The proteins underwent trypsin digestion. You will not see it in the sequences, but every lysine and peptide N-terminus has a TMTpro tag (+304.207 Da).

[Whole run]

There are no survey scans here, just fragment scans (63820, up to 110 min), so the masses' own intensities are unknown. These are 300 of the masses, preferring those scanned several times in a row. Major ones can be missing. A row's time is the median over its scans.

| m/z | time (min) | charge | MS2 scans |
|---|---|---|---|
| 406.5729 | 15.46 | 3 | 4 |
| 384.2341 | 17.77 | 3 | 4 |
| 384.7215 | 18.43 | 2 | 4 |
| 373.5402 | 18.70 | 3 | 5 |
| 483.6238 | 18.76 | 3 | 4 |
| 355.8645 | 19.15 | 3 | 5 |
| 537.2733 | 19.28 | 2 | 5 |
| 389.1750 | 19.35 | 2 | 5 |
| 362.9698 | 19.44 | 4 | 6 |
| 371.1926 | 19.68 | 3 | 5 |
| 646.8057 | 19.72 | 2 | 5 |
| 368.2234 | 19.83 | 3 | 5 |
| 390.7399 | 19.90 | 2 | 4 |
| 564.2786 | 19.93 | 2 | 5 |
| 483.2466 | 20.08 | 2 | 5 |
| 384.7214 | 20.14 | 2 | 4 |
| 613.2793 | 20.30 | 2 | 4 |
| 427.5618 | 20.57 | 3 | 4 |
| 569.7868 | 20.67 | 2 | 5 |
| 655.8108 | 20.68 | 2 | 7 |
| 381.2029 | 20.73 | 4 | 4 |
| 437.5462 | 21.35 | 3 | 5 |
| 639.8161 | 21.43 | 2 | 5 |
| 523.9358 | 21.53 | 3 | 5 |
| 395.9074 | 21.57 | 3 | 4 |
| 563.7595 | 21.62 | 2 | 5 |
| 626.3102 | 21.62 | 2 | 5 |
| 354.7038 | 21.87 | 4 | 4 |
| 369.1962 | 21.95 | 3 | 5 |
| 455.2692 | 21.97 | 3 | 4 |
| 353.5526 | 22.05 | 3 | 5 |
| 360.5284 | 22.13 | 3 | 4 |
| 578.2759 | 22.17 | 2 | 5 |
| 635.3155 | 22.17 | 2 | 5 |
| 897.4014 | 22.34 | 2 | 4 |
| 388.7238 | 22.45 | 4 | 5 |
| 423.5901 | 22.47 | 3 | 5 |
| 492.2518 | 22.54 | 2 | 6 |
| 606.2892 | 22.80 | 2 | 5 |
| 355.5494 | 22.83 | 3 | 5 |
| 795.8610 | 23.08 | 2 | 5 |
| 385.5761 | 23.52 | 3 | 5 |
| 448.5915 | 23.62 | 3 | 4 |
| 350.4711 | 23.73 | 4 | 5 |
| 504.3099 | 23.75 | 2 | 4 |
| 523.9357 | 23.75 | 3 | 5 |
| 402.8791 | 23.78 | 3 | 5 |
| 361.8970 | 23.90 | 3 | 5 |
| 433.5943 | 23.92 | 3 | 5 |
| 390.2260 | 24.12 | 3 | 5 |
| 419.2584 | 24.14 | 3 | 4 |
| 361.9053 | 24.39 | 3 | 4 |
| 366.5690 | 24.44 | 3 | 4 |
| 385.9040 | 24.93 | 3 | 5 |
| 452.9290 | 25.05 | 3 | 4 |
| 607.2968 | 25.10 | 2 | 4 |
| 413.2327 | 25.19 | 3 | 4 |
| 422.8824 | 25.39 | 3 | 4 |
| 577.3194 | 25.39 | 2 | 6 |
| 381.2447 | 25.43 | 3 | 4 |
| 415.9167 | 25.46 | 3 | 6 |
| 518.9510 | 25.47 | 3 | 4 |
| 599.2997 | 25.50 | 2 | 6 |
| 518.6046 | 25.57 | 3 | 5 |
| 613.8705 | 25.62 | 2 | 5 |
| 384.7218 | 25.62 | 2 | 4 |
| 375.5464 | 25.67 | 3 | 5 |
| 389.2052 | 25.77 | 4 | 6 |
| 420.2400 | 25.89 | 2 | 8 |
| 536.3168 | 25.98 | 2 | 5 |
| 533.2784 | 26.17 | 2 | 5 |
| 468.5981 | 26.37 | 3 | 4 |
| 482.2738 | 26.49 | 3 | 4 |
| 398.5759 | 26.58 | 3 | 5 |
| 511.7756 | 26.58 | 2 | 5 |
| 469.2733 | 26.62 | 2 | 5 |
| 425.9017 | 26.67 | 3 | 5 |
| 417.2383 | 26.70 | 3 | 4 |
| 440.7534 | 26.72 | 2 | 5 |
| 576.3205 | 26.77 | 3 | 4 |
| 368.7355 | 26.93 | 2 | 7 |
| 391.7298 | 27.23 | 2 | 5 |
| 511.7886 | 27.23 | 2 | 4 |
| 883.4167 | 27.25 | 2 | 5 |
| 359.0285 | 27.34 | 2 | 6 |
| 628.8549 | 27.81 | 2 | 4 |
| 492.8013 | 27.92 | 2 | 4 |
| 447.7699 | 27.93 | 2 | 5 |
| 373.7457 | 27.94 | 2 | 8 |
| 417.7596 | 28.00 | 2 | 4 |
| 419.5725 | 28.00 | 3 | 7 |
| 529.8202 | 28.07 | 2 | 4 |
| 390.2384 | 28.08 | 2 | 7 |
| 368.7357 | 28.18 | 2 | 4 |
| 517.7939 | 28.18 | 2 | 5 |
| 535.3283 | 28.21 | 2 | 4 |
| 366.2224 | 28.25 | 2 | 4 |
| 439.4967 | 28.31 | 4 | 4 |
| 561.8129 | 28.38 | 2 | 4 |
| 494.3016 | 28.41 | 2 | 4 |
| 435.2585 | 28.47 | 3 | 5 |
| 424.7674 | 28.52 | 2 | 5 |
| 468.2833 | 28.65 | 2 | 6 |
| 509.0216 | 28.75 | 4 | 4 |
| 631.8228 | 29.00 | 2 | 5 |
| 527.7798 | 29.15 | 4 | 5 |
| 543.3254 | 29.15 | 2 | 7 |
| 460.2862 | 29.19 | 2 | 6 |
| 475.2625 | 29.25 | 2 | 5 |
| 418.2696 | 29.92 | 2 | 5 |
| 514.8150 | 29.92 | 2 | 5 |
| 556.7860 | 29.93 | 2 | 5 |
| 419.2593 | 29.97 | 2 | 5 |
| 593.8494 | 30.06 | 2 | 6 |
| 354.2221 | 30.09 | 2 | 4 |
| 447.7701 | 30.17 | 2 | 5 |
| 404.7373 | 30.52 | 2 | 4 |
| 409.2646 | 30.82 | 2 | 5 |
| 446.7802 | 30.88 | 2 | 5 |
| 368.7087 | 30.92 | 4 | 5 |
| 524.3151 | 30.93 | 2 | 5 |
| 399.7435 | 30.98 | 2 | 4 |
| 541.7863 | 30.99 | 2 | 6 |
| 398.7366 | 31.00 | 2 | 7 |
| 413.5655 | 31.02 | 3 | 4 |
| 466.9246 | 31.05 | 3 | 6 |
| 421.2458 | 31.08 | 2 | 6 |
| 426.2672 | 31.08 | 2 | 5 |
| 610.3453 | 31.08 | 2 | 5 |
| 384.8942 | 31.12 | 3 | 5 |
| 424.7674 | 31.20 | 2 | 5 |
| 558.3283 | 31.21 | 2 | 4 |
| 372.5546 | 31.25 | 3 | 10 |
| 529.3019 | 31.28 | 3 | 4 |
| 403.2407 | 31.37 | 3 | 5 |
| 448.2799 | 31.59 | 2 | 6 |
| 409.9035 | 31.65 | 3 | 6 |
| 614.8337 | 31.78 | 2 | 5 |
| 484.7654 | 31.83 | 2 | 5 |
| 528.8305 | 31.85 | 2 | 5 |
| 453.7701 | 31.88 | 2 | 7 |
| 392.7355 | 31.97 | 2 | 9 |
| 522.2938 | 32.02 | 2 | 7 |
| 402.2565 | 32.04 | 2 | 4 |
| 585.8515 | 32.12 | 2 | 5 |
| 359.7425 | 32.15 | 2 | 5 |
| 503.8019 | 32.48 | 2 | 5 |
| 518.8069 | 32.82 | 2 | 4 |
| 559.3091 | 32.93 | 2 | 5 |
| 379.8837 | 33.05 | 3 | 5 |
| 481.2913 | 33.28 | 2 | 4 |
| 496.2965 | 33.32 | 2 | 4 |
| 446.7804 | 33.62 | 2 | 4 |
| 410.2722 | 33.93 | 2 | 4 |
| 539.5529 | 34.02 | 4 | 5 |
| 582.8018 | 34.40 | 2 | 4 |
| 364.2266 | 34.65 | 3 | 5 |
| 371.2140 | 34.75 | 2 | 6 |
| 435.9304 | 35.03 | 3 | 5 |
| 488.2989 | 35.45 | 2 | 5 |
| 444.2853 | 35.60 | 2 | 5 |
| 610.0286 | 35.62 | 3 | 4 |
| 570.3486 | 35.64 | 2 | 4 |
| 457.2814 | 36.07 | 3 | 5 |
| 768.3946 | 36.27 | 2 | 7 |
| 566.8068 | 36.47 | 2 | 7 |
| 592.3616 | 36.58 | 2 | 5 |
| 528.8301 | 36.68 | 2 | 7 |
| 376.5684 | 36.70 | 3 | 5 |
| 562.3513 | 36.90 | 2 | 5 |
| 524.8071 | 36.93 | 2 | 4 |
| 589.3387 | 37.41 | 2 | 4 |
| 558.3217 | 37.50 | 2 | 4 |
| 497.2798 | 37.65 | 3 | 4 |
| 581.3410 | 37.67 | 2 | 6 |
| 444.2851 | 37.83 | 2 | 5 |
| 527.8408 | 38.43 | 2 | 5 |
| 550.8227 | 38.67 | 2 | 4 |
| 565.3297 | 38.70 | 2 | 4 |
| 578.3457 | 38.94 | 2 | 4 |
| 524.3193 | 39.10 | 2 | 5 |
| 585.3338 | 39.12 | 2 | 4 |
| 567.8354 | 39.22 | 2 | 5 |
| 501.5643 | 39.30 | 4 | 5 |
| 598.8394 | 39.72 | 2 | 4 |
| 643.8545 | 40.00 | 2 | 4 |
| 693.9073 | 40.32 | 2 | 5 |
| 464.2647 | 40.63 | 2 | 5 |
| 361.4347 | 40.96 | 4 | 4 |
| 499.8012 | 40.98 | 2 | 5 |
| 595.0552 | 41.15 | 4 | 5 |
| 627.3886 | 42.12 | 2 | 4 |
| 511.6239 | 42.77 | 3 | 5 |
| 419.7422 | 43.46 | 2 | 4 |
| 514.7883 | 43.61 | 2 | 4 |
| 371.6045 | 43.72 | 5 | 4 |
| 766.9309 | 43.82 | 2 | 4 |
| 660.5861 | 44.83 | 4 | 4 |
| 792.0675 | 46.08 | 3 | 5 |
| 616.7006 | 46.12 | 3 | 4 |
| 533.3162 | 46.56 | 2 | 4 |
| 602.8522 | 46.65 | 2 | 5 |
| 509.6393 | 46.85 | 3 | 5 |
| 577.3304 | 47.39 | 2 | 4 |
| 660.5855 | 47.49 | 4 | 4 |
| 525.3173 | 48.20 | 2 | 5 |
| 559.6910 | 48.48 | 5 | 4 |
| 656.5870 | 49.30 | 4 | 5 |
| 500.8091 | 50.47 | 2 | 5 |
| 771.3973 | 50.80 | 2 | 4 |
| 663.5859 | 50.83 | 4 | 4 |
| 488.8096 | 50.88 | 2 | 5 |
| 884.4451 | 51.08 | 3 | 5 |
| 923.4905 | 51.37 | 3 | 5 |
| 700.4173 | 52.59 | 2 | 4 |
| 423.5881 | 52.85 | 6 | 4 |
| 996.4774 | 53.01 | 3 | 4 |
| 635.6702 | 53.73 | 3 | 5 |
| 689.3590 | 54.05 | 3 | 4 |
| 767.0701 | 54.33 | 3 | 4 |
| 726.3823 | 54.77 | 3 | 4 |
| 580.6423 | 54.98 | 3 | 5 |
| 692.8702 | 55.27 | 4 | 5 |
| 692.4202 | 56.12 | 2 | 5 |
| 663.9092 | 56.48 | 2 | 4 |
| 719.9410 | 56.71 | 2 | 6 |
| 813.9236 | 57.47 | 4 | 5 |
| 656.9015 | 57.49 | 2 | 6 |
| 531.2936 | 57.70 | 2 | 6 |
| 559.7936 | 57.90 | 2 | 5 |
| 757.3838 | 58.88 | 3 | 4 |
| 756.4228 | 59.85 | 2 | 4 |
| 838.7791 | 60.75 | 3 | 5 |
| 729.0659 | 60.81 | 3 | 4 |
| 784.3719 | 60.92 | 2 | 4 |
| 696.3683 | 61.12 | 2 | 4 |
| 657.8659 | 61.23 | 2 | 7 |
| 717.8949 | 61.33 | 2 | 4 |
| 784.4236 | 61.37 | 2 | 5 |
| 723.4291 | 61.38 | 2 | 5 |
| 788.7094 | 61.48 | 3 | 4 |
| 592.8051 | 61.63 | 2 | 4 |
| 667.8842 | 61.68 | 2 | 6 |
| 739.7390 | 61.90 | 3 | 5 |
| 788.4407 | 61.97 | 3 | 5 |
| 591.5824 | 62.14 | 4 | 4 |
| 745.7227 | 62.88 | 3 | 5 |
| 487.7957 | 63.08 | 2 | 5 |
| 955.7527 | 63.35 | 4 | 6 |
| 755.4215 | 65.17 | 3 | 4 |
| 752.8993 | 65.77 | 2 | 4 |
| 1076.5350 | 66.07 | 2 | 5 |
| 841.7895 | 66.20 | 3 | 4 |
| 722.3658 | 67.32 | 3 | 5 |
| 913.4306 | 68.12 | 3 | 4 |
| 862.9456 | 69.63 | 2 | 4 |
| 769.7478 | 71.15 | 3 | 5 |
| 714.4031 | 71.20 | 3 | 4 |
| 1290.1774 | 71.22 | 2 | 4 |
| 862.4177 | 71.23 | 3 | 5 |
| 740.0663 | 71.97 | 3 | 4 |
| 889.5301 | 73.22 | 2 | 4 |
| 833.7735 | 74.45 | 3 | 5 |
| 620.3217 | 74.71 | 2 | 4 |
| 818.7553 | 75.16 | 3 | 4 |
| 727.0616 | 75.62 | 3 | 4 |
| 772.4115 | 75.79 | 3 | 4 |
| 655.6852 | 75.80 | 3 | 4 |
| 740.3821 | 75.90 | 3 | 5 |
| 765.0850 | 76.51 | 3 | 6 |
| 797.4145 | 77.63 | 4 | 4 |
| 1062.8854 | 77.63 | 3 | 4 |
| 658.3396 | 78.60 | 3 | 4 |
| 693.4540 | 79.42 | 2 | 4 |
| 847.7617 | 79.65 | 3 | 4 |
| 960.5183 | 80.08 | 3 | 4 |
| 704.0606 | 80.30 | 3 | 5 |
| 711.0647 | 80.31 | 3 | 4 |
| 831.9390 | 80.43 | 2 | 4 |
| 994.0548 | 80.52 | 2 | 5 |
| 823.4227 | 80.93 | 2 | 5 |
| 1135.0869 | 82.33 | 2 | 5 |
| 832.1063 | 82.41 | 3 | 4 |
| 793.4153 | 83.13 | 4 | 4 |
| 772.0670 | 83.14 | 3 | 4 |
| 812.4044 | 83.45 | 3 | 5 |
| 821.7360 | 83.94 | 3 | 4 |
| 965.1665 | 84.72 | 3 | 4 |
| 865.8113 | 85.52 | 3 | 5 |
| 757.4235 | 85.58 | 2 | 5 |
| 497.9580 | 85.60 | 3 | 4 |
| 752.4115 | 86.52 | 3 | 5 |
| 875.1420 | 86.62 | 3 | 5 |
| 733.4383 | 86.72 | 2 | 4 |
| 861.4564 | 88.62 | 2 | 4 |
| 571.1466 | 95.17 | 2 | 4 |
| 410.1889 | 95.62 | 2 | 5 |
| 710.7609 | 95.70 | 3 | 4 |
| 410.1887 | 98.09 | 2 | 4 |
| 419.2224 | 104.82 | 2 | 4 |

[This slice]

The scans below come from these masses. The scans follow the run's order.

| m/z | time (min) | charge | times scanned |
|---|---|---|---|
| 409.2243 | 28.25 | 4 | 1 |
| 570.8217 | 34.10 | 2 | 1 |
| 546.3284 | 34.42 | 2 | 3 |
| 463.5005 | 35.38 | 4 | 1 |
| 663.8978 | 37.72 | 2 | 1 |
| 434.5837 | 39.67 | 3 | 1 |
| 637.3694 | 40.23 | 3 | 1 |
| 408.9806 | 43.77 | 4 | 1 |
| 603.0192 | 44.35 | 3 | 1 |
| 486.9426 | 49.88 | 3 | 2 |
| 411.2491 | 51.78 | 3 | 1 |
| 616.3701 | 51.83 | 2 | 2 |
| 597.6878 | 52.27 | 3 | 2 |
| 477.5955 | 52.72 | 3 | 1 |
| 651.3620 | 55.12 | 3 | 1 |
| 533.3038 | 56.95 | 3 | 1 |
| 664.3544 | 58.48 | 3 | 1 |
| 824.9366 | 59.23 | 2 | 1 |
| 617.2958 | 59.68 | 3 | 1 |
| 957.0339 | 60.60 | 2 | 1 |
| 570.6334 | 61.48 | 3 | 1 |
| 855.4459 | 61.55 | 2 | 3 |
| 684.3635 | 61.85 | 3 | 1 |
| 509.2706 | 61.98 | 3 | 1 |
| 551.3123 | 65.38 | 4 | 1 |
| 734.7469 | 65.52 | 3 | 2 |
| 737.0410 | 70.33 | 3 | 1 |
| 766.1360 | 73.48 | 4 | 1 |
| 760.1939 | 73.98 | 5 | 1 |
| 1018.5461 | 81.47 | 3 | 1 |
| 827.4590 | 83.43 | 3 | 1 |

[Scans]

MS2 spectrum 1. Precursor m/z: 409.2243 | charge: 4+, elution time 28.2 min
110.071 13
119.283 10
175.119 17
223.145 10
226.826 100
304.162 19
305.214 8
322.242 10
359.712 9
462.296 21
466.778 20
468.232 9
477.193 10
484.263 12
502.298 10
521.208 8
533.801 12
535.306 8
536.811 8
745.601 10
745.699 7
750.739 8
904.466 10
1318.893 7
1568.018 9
Fragment assignments:
imm H: 110.071
y1: 175.119
whole tag: 305.214
b4++: 359.712
b6++: 466.778
y4: 484.263
b7++: 502.298
Interpretation: RAGEITAM[Oxidation]AHTR (very likely, 90%)

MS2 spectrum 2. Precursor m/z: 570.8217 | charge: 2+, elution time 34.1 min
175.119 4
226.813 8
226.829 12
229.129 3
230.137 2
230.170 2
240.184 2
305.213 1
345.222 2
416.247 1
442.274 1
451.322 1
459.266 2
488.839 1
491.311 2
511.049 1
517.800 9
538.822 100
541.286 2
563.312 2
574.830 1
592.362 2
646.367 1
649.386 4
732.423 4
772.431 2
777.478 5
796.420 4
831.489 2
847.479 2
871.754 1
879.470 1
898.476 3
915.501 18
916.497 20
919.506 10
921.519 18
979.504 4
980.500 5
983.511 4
Fragment assignments:
y1: 175.119
y2-NH3: 229.129
whole tag: 305.213
y3: 345.222
b2: 491.311
p-CH4SO++: 538.822
b3: 592.362
b4: 649.386
b5-CH4SO: 732.423
b5: 796.420
b6-CH4SO: 831.489
Interpretation: SVTGM[Oxidation]VAR (very likely, 90%)

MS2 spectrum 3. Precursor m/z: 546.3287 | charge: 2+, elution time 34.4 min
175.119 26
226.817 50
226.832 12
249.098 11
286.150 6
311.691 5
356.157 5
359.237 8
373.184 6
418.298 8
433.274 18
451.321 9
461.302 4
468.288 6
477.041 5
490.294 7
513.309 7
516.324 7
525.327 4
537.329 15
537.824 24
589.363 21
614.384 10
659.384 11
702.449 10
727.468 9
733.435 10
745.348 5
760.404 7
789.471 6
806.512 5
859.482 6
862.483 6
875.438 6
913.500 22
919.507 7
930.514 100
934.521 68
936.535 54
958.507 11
Fragment assignments:
y1: 175.119
y2-NH3: 286.150
y3-NH3: 373.184
b1: 433.274
b2: 490.294
p-H2O++: 537.329
b3: 589.363
y6: 659.384
b4: 702.449
b5: 789.471
Interpretation: QGVISQR (near certain, 98%)

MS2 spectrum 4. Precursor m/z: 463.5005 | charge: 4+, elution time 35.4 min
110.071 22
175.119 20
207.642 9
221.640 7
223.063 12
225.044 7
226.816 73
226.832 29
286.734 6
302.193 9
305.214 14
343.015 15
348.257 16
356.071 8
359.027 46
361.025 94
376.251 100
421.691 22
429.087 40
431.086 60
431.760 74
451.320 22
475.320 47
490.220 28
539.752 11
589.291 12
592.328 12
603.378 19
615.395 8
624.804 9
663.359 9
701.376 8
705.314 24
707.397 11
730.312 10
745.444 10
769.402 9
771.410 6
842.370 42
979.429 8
Fragment assignments:
imm H: 110.071
y1: 175.119
whole tag: 305.214
a1: 348.257
b1: 376.251
y7++: 421.691
b2: 475.320
y8++: 490.220
y9++: 539.752
y10++: 589.291
b3: 603.378
y11++: 624.804
y6: 705.314
y7: 842.370
y8: 979.429
Interpretation: AVQAVVHHNETADR (near certain, 99%)

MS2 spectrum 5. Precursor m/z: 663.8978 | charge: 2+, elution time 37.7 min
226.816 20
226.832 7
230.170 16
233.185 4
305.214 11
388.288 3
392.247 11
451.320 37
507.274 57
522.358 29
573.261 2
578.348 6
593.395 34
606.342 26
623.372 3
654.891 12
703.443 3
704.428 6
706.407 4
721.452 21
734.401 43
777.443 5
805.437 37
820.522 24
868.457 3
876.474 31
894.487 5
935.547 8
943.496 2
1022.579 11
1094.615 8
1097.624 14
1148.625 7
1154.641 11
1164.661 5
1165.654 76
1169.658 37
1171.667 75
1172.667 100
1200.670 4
Fragment assignments:
whole tag: 305.214
b1: 392.247
y1: 451.320
b2: 507.274
y2: 522.358
a3: 578.348
y3: 593.395
b3: 606.342
p-H2O++: 654.891
y4-H2O: 703.443
y4-NH3: 704.428
a4: 706.407
y4: 721.452
b4: 734.401
a5: 777.443
b5: 805.437
y5: 820.522
b6: 876.474
y6: 935.547
Interpretation: SDVQAAK (near certain, 99%)

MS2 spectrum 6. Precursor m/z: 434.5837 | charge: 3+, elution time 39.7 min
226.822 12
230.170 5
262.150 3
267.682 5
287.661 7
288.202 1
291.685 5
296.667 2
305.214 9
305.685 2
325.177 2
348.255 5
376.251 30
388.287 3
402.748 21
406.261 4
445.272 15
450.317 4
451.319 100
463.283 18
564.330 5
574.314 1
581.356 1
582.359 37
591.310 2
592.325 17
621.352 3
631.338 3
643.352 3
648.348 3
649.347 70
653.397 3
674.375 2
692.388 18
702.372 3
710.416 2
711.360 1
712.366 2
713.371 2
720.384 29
Fragment assignments:
y2++: 291.685
whole tag: 305.214
a1: 348.255
b1: 376.251
b2-H2O: 445.272
y1: 451.319
b2: 463.283
a3: 564.330
b3-H2O: 574.314
y2: 582.359
b3: 592.325
a4: 621.352
b4-H2O: 631.338
b4: 649.347
y3: 653.397
a5: 692.388
b5-H2O: 702.372
y4: 710.416
b5: 720.384
Interpretation: ASEGAMK (near certain, 99%)

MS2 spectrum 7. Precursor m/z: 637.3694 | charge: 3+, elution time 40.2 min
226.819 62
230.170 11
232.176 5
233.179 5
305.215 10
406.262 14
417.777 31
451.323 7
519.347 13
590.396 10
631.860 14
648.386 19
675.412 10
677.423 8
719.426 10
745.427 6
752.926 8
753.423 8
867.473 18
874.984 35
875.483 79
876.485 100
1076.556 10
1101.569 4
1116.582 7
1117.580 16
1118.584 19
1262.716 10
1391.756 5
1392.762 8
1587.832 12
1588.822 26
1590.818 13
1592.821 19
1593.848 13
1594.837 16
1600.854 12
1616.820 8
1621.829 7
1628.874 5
Fragment assignments:
whole tag: 305.215
b1: 406.262
y4++: 417.777
b2: 519.347
y2-NH3: 590.396
y8++: 631.860
b3: 648.386
b4: 719.426
y10++: 752.926
y10++ M+1: 753.423
b7: 1076.556
y8: 1262.716
y9: 1391.756
y9 M+1: 1392.762
Interpretation: TIEANQDQVKR (near certain, 99%)

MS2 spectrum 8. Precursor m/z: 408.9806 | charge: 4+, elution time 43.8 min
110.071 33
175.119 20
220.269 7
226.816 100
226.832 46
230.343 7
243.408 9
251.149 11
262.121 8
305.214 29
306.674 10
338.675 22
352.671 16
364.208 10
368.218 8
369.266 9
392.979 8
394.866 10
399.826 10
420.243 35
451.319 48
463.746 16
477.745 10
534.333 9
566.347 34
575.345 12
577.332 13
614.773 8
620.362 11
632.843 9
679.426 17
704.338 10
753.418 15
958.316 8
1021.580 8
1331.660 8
Fragment assignments:
imm H: 110.071
whole tag: 305.214
b3++: 352.671
p-CH4SO++++: 392.979
b7+++: 394.866
b1: 420.243
y1: 451.319
b5++: 477.745
y2: 566.347
y3: 679.426
b3: 704.338
b4-CH4SO: 753.418
Interpretation: DM[Oxidation]HIHLDK (near certain, 99%)

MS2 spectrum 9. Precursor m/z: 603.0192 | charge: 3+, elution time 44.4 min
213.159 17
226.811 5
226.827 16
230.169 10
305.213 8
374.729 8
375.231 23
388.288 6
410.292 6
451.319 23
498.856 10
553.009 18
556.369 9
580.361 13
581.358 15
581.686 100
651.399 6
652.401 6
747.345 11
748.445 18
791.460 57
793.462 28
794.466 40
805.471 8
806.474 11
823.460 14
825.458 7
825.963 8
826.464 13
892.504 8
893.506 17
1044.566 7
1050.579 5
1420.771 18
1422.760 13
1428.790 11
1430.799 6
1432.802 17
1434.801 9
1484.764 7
Fragment assignments:
whole tag: 305.213
y1: 451.319
y3++: 498.856
y4++: 556.369
p-CH4SO+++: 581.686
b4-CH4SO: 747.345
Interpretation: M[Oxidation]EDDIKK (very likely, 90%)

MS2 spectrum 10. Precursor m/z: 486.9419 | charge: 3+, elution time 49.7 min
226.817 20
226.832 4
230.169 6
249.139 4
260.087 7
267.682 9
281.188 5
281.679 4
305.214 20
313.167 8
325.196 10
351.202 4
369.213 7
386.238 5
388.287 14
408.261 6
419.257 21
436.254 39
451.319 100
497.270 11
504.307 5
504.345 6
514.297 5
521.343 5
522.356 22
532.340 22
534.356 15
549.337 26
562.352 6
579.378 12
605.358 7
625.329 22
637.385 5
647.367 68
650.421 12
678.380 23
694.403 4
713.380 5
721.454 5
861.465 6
Fragment assignments:
int(SGD): 260.087
whole tag: 305.214
a1: 408.261
b1: 436.254
y1: 451.319
y2-H2O: 504.345
a2: 521.343
y2: 522.356
b2: 549.337
y3: 637.385
b3: 678.380
y4: 694.403
Interpretation: MIESGDAK (near certain, 99%)

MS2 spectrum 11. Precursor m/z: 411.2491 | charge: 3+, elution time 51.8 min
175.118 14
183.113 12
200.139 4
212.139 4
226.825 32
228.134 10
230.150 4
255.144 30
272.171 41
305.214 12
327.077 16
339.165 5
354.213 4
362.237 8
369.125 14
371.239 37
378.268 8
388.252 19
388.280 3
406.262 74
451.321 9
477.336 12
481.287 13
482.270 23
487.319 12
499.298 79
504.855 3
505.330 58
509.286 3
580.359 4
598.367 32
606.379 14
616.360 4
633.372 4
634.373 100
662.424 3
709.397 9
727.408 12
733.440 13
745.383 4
Fragment assignments:
y1: 175.118
int(VQ-CO): 200.139
int(VQ): 228.134
y2-NH3: 255.144
y2: 272.171
whole tag: 305.214
y3-NH3: 354.213
y3: 371.239
a1: 378.268
b1: 406.262
a2: 477.336
y4-H2O: 481.287
y4-NH3: 482.270
b2-H2O: 487.319
y4: 499.298
b2: 505.330
y5: 598.367
a3: 606.379
b3-H2O: 616.360
b3: 634.373
y6-H2O: 709.397
y6: 727.408
b4: 733.440
Interpretation: TVEVQVPR (near certain, 99%)

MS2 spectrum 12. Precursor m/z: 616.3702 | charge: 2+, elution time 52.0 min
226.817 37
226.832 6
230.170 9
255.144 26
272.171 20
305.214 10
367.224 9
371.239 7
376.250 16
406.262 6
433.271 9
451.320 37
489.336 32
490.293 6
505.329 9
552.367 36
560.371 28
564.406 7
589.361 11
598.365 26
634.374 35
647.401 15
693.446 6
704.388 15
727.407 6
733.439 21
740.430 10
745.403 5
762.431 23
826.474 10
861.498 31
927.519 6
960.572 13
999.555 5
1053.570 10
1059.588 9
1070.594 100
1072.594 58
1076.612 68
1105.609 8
Same neutral mass as scan 11, in a different charge state and at about the same time. Recurring here: scan 11's b1, b2, b3, b4, y2, y3, y5 and y6.
Fragment assignments:
y2-NH3: 255.144
y2: 272.171
whole tag: 305.214
y3: 371.239
b1: 406.262
b2: 505.329
y5: 598.365
b3: 634.374
y6: 727.407
b4: 733.439
y7: 826.474
b5: 861.498
b6: 960.572
Interpretation: TVEVQVPR (near certain, 99%)

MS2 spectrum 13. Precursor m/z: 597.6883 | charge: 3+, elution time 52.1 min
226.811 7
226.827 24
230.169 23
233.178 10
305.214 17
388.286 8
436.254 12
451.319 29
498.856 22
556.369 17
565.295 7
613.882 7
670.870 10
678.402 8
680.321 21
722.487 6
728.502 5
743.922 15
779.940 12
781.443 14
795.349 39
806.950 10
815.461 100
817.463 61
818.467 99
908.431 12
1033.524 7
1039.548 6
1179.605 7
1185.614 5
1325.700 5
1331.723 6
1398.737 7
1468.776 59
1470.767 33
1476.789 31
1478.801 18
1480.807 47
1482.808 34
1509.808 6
Compared with scan 9, the neutral mass is about 15.99 Da lighter. Shared peaks include that scan's y1, y3++ and y4++.
Fragment assignments:
whole tag: 305.214
b1: 436.254
y1: 451.319
y3++: 498.856
y4++: 556.369
b2: 565.295
y5++: 613.882
b6++: 670.870
y6++: 678.402
b3: 680.321
b4: 795.349
b5: 908.431
Interpretation: MEDDIKK (near certain, 99%)

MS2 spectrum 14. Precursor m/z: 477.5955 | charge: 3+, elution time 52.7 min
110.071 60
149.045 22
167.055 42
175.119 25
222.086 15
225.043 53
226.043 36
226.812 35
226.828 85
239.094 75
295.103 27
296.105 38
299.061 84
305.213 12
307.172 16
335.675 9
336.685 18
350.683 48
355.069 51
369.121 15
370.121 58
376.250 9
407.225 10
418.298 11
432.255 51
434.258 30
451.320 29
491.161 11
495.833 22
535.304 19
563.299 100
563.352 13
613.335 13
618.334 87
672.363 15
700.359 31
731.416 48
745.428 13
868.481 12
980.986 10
Fragment assignments:
imm H: 110.071
y1: 175.119
whole tag: 305.213
b3++: 350.683
b4++: 407.225
y4: 432.255
b1: 434.258
a2: 535.304
b2: 563.299
y5: 618.334
a3: 672.363
b3: 700.359
y6: 731.416
y7: 868.481
Interpretation: EEHLWSVAR (near certain, 99%)

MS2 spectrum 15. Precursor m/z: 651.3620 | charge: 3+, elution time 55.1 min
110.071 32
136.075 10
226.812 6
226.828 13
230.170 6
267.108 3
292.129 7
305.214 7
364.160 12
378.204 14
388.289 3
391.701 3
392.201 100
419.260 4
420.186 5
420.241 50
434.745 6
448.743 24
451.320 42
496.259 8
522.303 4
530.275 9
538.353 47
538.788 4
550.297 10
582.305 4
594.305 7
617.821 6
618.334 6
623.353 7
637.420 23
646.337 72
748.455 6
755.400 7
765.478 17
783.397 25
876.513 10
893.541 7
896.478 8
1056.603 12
Fragment assignments:
imm H: 110.071
imm Y: 136.075
int(EH): 267.108
int(YQ): 292.129
whole tag: 305.214
int(PEH): 364.160
b4++: 392.201
int(YQQ): 420.186
b1: 420.241
b5++: 448.743
y1: 451.320
b6++: 530.275
y2: 538.353
b7++: 594.305
y3: 637.420
b3: 646.337
y4-NH3: 748.455
a4: 755.400
y4: 765.478
b4: 783.397
y5-NH3: 876.513
y5: 893.541
b5: 896.478
y6: 1056.603
Interpretation: DPEHIYQQVSK (near certain, 99%)

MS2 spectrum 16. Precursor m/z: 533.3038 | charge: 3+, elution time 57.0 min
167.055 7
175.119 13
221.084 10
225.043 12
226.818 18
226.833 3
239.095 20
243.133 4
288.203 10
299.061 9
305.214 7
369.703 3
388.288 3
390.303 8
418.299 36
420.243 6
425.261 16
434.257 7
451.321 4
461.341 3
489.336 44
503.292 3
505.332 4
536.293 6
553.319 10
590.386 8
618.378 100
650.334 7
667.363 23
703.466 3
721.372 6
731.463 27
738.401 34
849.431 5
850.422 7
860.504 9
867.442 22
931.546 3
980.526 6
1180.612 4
Fragment assignments:
y1: 175.119
int(EL): 243.133
y2: 288.203
whole tag: 305.214
y6++: 369.703
a1: 390.303
b1: 418.299
y3: 425.261
a2: 461.341
b2: 489.336
y4-NH3: 536.293
y4: 553.319
a3: 590.386
b3: 618.378
y5-NH3: 650.334
y5: 667.363
a4: 703.466
y6-NH3: 721.372
b4: 731.463
y6: 738.401
y7-H2O: 849.431
y7-NH3: 850.422
b5: 860.504
y7: 867.442
b6: 931.546
y8: 980.526
y10: 1180.612
Interpretation: LAELEANQHLR (near certain, 99%)

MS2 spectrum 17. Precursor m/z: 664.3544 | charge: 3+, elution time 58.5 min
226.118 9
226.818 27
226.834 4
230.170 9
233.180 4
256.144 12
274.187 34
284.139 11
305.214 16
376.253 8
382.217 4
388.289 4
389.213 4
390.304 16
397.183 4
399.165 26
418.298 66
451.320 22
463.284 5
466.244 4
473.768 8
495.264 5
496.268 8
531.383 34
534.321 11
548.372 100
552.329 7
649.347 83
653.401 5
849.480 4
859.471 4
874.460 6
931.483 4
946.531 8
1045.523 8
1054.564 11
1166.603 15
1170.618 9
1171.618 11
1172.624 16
Fragment assignments:
int(PQ): 226.118
int(PW-CO): 256.144
int(PW): 284.139
whole tag: 305.214
b1: 376.253
int(PQGN): 397.183
int(PWD): 399.165
y1: 451.320
b2: 463.284
y5++: 473.768
b3: 534.321
y2: 548.372
b4: 649.347
y4: 849.480
b6: 874.460
b7: 931.483
y5: 946.531
b8: 1045.523
Interpretation: ASADPQGNPWDPK (near certain, 99%)

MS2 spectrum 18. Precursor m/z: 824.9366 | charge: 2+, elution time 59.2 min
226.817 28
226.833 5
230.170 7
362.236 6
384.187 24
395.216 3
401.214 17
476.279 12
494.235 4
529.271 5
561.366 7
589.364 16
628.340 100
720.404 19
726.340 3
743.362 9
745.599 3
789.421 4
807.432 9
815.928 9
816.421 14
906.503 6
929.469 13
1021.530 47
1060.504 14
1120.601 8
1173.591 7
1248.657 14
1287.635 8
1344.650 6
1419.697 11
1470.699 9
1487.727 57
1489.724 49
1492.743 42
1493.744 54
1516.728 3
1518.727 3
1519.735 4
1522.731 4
Fragment assignments:
b1: 362.236
y3-NH3: 384.187
y3: 401.214
b2: 476.279
y4: 529.271
a3: 561.366
b3: 589.364
y5: 628.340
b4: 720.404
y6-NH3: 726.340
y6: 743.362
b5-H2O: 789.421
b5: 807.432
p-H2O++: 815.928
p-NH3++: 816.421
b6: 906.503
y8: 929.469
b7: 1021.530
y9: 1060.504
b8: 1120.601
y10: 1173.591
b9: 1248.657
y11: 1287.635
Interpretation: GNLMSVDVQPER (near certain, 99%)

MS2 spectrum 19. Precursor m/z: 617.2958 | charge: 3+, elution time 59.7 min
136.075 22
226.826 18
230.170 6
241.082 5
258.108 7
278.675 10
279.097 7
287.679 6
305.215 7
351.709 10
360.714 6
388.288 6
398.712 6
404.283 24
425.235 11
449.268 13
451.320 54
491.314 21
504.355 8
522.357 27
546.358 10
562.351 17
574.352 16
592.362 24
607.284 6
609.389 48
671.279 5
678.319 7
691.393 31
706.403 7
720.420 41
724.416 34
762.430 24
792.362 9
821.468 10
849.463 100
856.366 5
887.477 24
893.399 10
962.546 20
Fragment assignments:
imm Y: 136.075
whole tag: 305.215
b2: 449.268
b3: 562.351
y5-CH4SO: 607.284
y5: 671.279
y6-CH4SO: 678.319
b4: 691.393
b5: 762.430
y7-CH4SO: 792.362
y7: 856.366
Interpretation: GSIEAMTNAAM[Oxidation]YDR (very likely, 90%)
Probable co-eluting peptide: VSTQEIYDSAK (3+, m/z 617.01): y1 451.320, b2 491.314, y2 522.357, b3 592.362, y3 609.389, b4 720.420, y4 724.416, b5 849.463, y5 887.477, b6 962.546

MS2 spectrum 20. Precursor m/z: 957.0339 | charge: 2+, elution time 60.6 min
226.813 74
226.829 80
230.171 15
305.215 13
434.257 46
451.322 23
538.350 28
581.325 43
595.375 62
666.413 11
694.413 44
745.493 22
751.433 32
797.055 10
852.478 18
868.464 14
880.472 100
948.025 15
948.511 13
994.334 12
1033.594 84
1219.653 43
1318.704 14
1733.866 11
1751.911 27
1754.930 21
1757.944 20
Fragment assignments:
whole tag: 305.215
b1: 434.257
y1: 451.322
y2: 538.350
b2: 581.325
y3: 595.375
a3: 666.413
b3: 694.413
b4: 751.433
a5: 852.478
b5: 880.472
p-H2O++: 948.025
p-NH3++: 948.511
y7: 1033.594
y9: 1219.653
b9: 1318.704
Interpretation: EFIGEPNQVGSK (near certain, 99%)

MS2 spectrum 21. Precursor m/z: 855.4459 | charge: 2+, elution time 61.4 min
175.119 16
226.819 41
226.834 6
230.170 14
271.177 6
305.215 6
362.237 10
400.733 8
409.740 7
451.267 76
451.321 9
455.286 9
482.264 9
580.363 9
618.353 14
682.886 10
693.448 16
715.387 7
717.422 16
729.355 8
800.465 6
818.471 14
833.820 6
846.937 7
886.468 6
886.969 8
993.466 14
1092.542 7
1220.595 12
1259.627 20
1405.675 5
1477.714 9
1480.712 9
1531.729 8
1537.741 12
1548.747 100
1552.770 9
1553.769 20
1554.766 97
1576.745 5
Fragment assignments:
y1: 175.119
y2-NH3: 271.177
whole tag: 305.215
b1: 362.237
y3: 451.267
b3: 618.353
b4: 717.422
y5: 729.355
b5-H2O: 800.465
b5: 818.471
p-NH3++: 846.937
y7: 993.466
y8: 1092.542
y9: 1220.595
b8: 1259.627
Interpretation: GQQVTYYDYIR (near certain, 99%)

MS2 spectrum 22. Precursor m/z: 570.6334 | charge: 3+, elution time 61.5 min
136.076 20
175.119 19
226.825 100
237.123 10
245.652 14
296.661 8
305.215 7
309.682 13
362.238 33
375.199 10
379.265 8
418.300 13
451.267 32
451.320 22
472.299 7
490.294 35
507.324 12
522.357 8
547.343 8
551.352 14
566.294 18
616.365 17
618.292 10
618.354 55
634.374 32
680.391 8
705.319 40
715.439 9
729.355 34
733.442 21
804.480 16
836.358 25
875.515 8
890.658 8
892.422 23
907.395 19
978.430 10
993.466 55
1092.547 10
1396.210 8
Same neutral mass as scan 21, at another charge and at about the same time. The peaks in common include scan 21's b1, b3, y1, y3, y5, y7 and y8.
Fragment assignments:
imm Y: 136.076
y1: 175.119
whole tag: 305.215
b1: 362.238
y3: 451.267
b2: 490.294
y4: 566.294
b3: 618.354
y5: 729.355
y6: 892.422
y7: 993.466
y8: 1092.547
Interpretation: GQQVTYYDYIR (near certain, 99%)
Probable co-eluting peptide: LESVAAMSQDEAR (3+, m/z 570.96): y3 375.199, b2 547.343, b3 634.374, y6 705.319, b4 733.442, b5 804.480, y7 836.358, b6 875.515, y8 907.395, y9 978.430

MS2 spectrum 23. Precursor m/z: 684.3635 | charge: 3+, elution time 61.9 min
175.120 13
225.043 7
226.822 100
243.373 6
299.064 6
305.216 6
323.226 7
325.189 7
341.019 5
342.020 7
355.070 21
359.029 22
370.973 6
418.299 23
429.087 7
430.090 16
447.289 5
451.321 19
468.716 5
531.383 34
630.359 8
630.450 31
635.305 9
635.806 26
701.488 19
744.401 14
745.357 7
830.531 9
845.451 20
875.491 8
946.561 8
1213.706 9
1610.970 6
Fragment assignments:
y1: 175.120
whole tag: 305.216
b1: 418.299
b2: 531.383
y5: 630.359
b3: 630.450
b4: 701.488
y6: 744.401
b5: 830.531
y7: 845.451
Interpretation: ILVAEDNM[Oxidation]TNQEVVR (near certain, 99%)

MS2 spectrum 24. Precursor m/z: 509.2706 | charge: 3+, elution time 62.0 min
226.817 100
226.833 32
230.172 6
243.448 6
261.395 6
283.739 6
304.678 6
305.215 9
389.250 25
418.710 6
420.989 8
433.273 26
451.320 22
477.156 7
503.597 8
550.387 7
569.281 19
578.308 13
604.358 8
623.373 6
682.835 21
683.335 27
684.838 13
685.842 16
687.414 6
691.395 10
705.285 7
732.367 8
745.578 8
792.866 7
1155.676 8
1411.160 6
Fragment assignments: none
Interpretation: not identified

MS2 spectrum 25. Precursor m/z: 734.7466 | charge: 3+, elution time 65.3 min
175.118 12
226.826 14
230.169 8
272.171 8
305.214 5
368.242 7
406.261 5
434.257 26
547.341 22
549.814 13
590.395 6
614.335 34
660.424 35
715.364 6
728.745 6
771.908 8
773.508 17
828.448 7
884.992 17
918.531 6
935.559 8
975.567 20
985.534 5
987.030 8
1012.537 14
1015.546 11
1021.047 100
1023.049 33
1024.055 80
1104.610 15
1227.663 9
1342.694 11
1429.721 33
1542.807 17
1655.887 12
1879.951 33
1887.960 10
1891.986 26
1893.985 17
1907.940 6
Fragment assignments:
y1: 175.118
whole tag: 305.214
y3++: 368.242
a1: 406.261
b1: 434.257
b2: 547.341
y6++: 549.814
y2-NH3: 590.395
y7++: 614.335
b3: 660.424
y9++: 715.364
p-H2O+++: 728.745
y10++: 771.908
b4: 773.508
y11++: 828.448
y12++: 884.992
y5-NH3: 918.531
y5: 935.559
b6: 975.567
b7: 1104.610
y7: 1227.663
y8: 1342.694
y9: 1429.721
y10: 1542.807
y11: 1655.887
Interpretation: ELLLSDEYAEQKR (near certain, 99%)

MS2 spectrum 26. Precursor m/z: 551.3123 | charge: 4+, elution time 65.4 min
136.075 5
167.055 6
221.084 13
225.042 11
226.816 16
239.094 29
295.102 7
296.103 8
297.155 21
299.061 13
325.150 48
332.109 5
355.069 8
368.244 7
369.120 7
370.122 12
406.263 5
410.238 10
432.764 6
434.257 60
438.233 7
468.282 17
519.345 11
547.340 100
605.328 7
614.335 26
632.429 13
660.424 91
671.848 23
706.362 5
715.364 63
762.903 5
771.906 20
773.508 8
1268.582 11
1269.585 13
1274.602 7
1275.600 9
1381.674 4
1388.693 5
The same neutral mass as scan 25, in a different charge state and at about the same time. Shared peaks include that scan's b1, b2, b3, b4, y3++, y7++, y9++ and y10++.
Fragment assignments:
imm Y: 136.075
int(SDE): 332.109
y3++: 368.244
a1: 406.263
y4++: 432.764
b1: 434.257
y5++: 468.282
a2: 519.345
b2: 547.340
y7-H2O++: 605.328
y7++: 614.335
a3: 632.429
b3: 660.424
y8++: 671.848
y9-H2O++: 706.362
y9++: 715.364
y10-H2O++: 762.903
y10++: 771.906
b4: 773.508
Interpretation: ELLLSDEYAEQKR (near certain, 99%)

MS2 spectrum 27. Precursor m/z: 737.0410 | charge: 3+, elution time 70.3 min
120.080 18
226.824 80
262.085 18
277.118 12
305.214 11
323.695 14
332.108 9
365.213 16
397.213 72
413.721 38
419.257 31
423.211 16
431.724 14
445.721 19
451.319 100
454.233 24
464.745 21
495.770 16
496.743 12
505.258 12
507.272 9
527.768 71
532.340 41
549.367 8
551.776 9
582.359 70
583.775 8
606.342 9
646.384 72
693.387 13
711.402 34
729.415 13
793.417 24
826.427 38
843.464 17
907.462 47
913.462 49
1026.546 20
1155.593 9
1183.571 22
Fragment assignments:
imm F: 120.080
int(NM[Oxidation]): 262.085
int(FE): 277.118
whole tag: 305.214
int(SDE): 332.108
y4++: 413.721
b1: 419.257
y1: 451.319
y6-NH3++: 505.258
b2: 532.340
y2: 582.359
b3: 646.384
y3-H2O: 693.387
y3: 711.402
b4: 793.417
y4: 826.427
b5-CH4SO: 843.464
b5: 907.462
y5: 913.462
y6: 1026.546
y7: 1155.593
b7: 1183.571
Interpretation: NLNM[Oxidation]NFELSDEMK (near certain, 99%)

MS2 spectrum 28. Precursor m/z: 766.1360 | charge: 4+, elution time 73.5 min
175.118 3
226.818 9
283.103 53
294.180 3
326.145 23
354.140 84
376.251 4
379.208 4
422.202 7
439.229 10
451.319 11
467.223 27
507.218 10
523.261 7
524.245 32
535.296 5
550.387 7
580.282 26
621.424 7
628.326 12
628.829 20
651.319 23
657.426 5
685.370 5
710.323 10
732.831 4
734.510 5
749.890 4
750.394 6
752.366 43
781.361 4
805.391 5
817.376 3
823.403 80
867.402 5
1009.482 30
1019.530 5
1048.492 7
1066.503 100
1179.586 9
Fragment assignments:
y1: 175.118
b1: 376.251
y13++: 732.831
y8: 867.402
b8: 1019.530
Interpretation: AELGGASEPLTVPAPWNEAPHDAQGSR (toss-up, 60%); another sequence or form (toss-up, 40%)

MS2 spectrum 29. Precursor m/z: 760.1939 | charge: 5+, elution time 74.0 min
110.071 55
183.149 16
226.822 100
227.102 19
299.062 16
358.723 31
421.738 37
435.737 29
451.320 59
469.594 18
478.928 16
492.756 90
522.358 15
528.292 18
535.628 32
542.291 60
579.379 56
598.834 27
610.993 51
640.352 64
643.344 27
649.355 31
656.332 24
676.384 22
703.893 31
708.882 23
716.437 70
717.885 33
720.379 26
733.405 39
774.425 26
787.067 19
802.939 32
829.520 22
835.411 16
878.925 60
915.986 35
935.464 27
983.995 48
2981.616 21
Fragment assignments:
imm H: 110.071
int(PE): 227.102
y3++: 358.723
b5++: 435.737
y1: 451.320
b10+++: 478.928
b6++: 492.756
b12+++: 535.628
b7++: 542.291
y2: 579.379
b8++: 598.834
b14+++: 610.993
b9-H2O++: 640.352
b15+++: 643.344
b9++: 649.355
y14+++: 656.332
b3: 676.384
b10-H2O++: 708.882
y3: 716.437
b10++: 717.885
y9++: 720.379
b4: 733.405
b11++: 774.425
b12++: 802.939
y4: 829.520
y11++: 835.411
y12++: 878.925
b14++: 915.986
y13++: 935.464
y14++: 983.995
Interpretation: ELEGHNVLTHLGPEPLSDDFNGEYLHQK (near certain, 99%)

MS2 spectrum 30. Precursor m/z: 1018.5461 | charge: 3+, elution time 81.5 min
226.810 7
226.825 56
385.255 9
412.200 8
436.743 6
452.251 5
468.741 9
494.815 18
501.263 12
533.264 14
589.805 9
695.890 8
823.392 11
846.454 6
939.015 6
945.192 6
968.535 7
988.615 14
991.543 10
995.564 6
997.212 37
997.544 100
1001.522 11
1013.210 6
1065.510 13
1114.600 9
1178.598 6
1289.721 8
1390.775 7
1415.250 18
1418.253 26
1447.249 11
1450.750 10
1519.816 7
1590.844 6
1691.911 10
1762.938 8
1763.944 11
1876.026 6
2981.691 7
Fragment assignments:
y3: 385.255
b1: 452.251
y6++: 494.815
y9++: 695.890
b4: 823.392
y12++: 846.454
y6: 988.615
p-CH4SO+++: 997.212
p-CH4SO+++ M+1: 997.544
b6-CH4SO: 1001.522
b6: 1065.510
b7-CH4SO: 1114.600
b7: 1178.598
y8: 1289.721
y9: 1390.775
y10: 1519.816
y11: 1590.844
y12: 1691.911
y13: 1762.938
y13 M+1: 1763.944
y14: 1876.026
Interpretation: M[Oxidation]EQNLELLATAETWDNGKPIR (near certain, 99%)

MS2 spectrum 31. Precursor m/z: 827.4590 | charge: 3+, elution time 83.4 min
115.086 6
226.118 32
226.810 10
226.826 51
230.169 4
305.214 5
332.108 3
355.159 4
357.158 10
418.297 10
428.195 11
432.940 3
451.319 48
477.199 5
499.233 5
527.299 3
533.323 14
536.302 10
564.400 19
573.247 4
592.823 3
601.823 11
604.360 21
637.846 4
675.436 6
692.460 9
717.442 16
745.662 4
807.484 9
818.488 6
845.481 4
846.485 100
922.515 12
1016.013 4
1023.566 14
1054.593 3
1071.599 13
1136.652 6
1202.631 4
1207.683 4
Fragment assignments:
int(PQ): 226.118
whole tag: 305.214
int(TDD): 332.108
int(EPQ): 355.159
int(PQM): 357.158
b1: 418.297
int(PQMA): 428.195
y1: 451.319
int(PQMAA): 499.233
b2: 533.323
y2: 564.400
b3: 604.360
y3-NH3: 675.436
y3: 692.460
b4: 717.442
y4: 807.484
a5: 818.488
b5: 846.485
y5: 922.515
y6: 1023.566
b7: 1071.599
y7: 1136.652
b8: 1202.631
y8: 1207.683
Interpretation: IN[Deamidated]ALEPQMAALTDDQLK (near certain, 99%)

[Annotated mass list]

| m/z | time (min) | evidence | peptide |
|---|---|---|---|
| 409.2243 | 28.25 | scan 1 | RAGEITAM[Oxidation]AHTR |
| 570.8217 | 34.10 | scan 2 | SVTGM[Oxidation]VAR |
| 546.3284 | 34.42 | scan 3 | QGVISQR |
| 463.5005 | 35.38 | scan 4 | AVQAVVHHNETADR |
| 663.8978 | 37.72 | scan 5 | SDVQAAK |
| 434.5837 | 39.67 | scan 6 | ASEGAMK |
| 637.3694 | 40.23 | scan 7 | TIEANQDQVKR |
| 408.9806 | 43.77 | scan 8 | DM[Oxidation]HIHLDK |
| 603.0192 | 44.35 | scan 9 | M[Oxidation]EDDIKK |
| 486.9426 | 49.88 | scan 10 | MIESGDAK |
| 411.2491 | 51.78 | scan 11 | TVEVQVPR |
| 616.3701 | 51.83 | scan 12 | TVEVQVPR |
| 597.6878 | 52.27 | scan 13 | MEDDIKK |
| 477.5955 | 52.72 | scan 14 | EEHLWSVAR |
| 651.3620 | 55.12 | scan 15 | DPEHIYQQVSK |
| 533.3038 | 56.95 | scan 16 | LAELEANQHLR |
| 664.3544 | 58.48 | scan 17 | ASADPQGNPWDPK |
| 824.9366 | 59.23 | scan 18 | GNLMSVDVQPER |
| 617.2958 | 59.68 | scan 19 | GSIEAMTNAAM[Oxidation]YDR |
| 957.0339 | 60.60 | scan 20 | EFIGEPNQVGSK |
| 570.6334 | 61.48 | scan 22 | GQQVTYYDYIR |
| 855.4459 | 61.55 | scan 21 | GQQVTYYDYIR |
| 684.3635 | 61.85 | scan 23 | ILVAEDNM[Oxidation]TNQEVVR |
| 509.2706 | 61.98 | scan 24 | unknown |
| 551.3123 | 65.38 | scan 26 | ELLLSDEYAEQKR |
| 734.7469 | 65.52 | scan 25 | ELLLSDEYAEQKR |
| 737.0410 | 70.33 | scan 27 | NLNM[Oxidation]NFELSDEMK |
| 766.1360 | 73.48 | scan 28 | AELGGASEPLTVPAPWNEAPHDAQGSR (uncertain) |
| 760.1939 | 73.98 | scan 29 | ELEGHNVLTHLGPEPLSDDFNGEYLHQK |
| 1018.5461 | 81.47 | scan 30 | M[Oxidation]EQNLELLATAETWDNGKPIR |
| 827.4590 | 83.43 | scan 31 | IN[Deamidated]ALEPQMAALTDDQLK |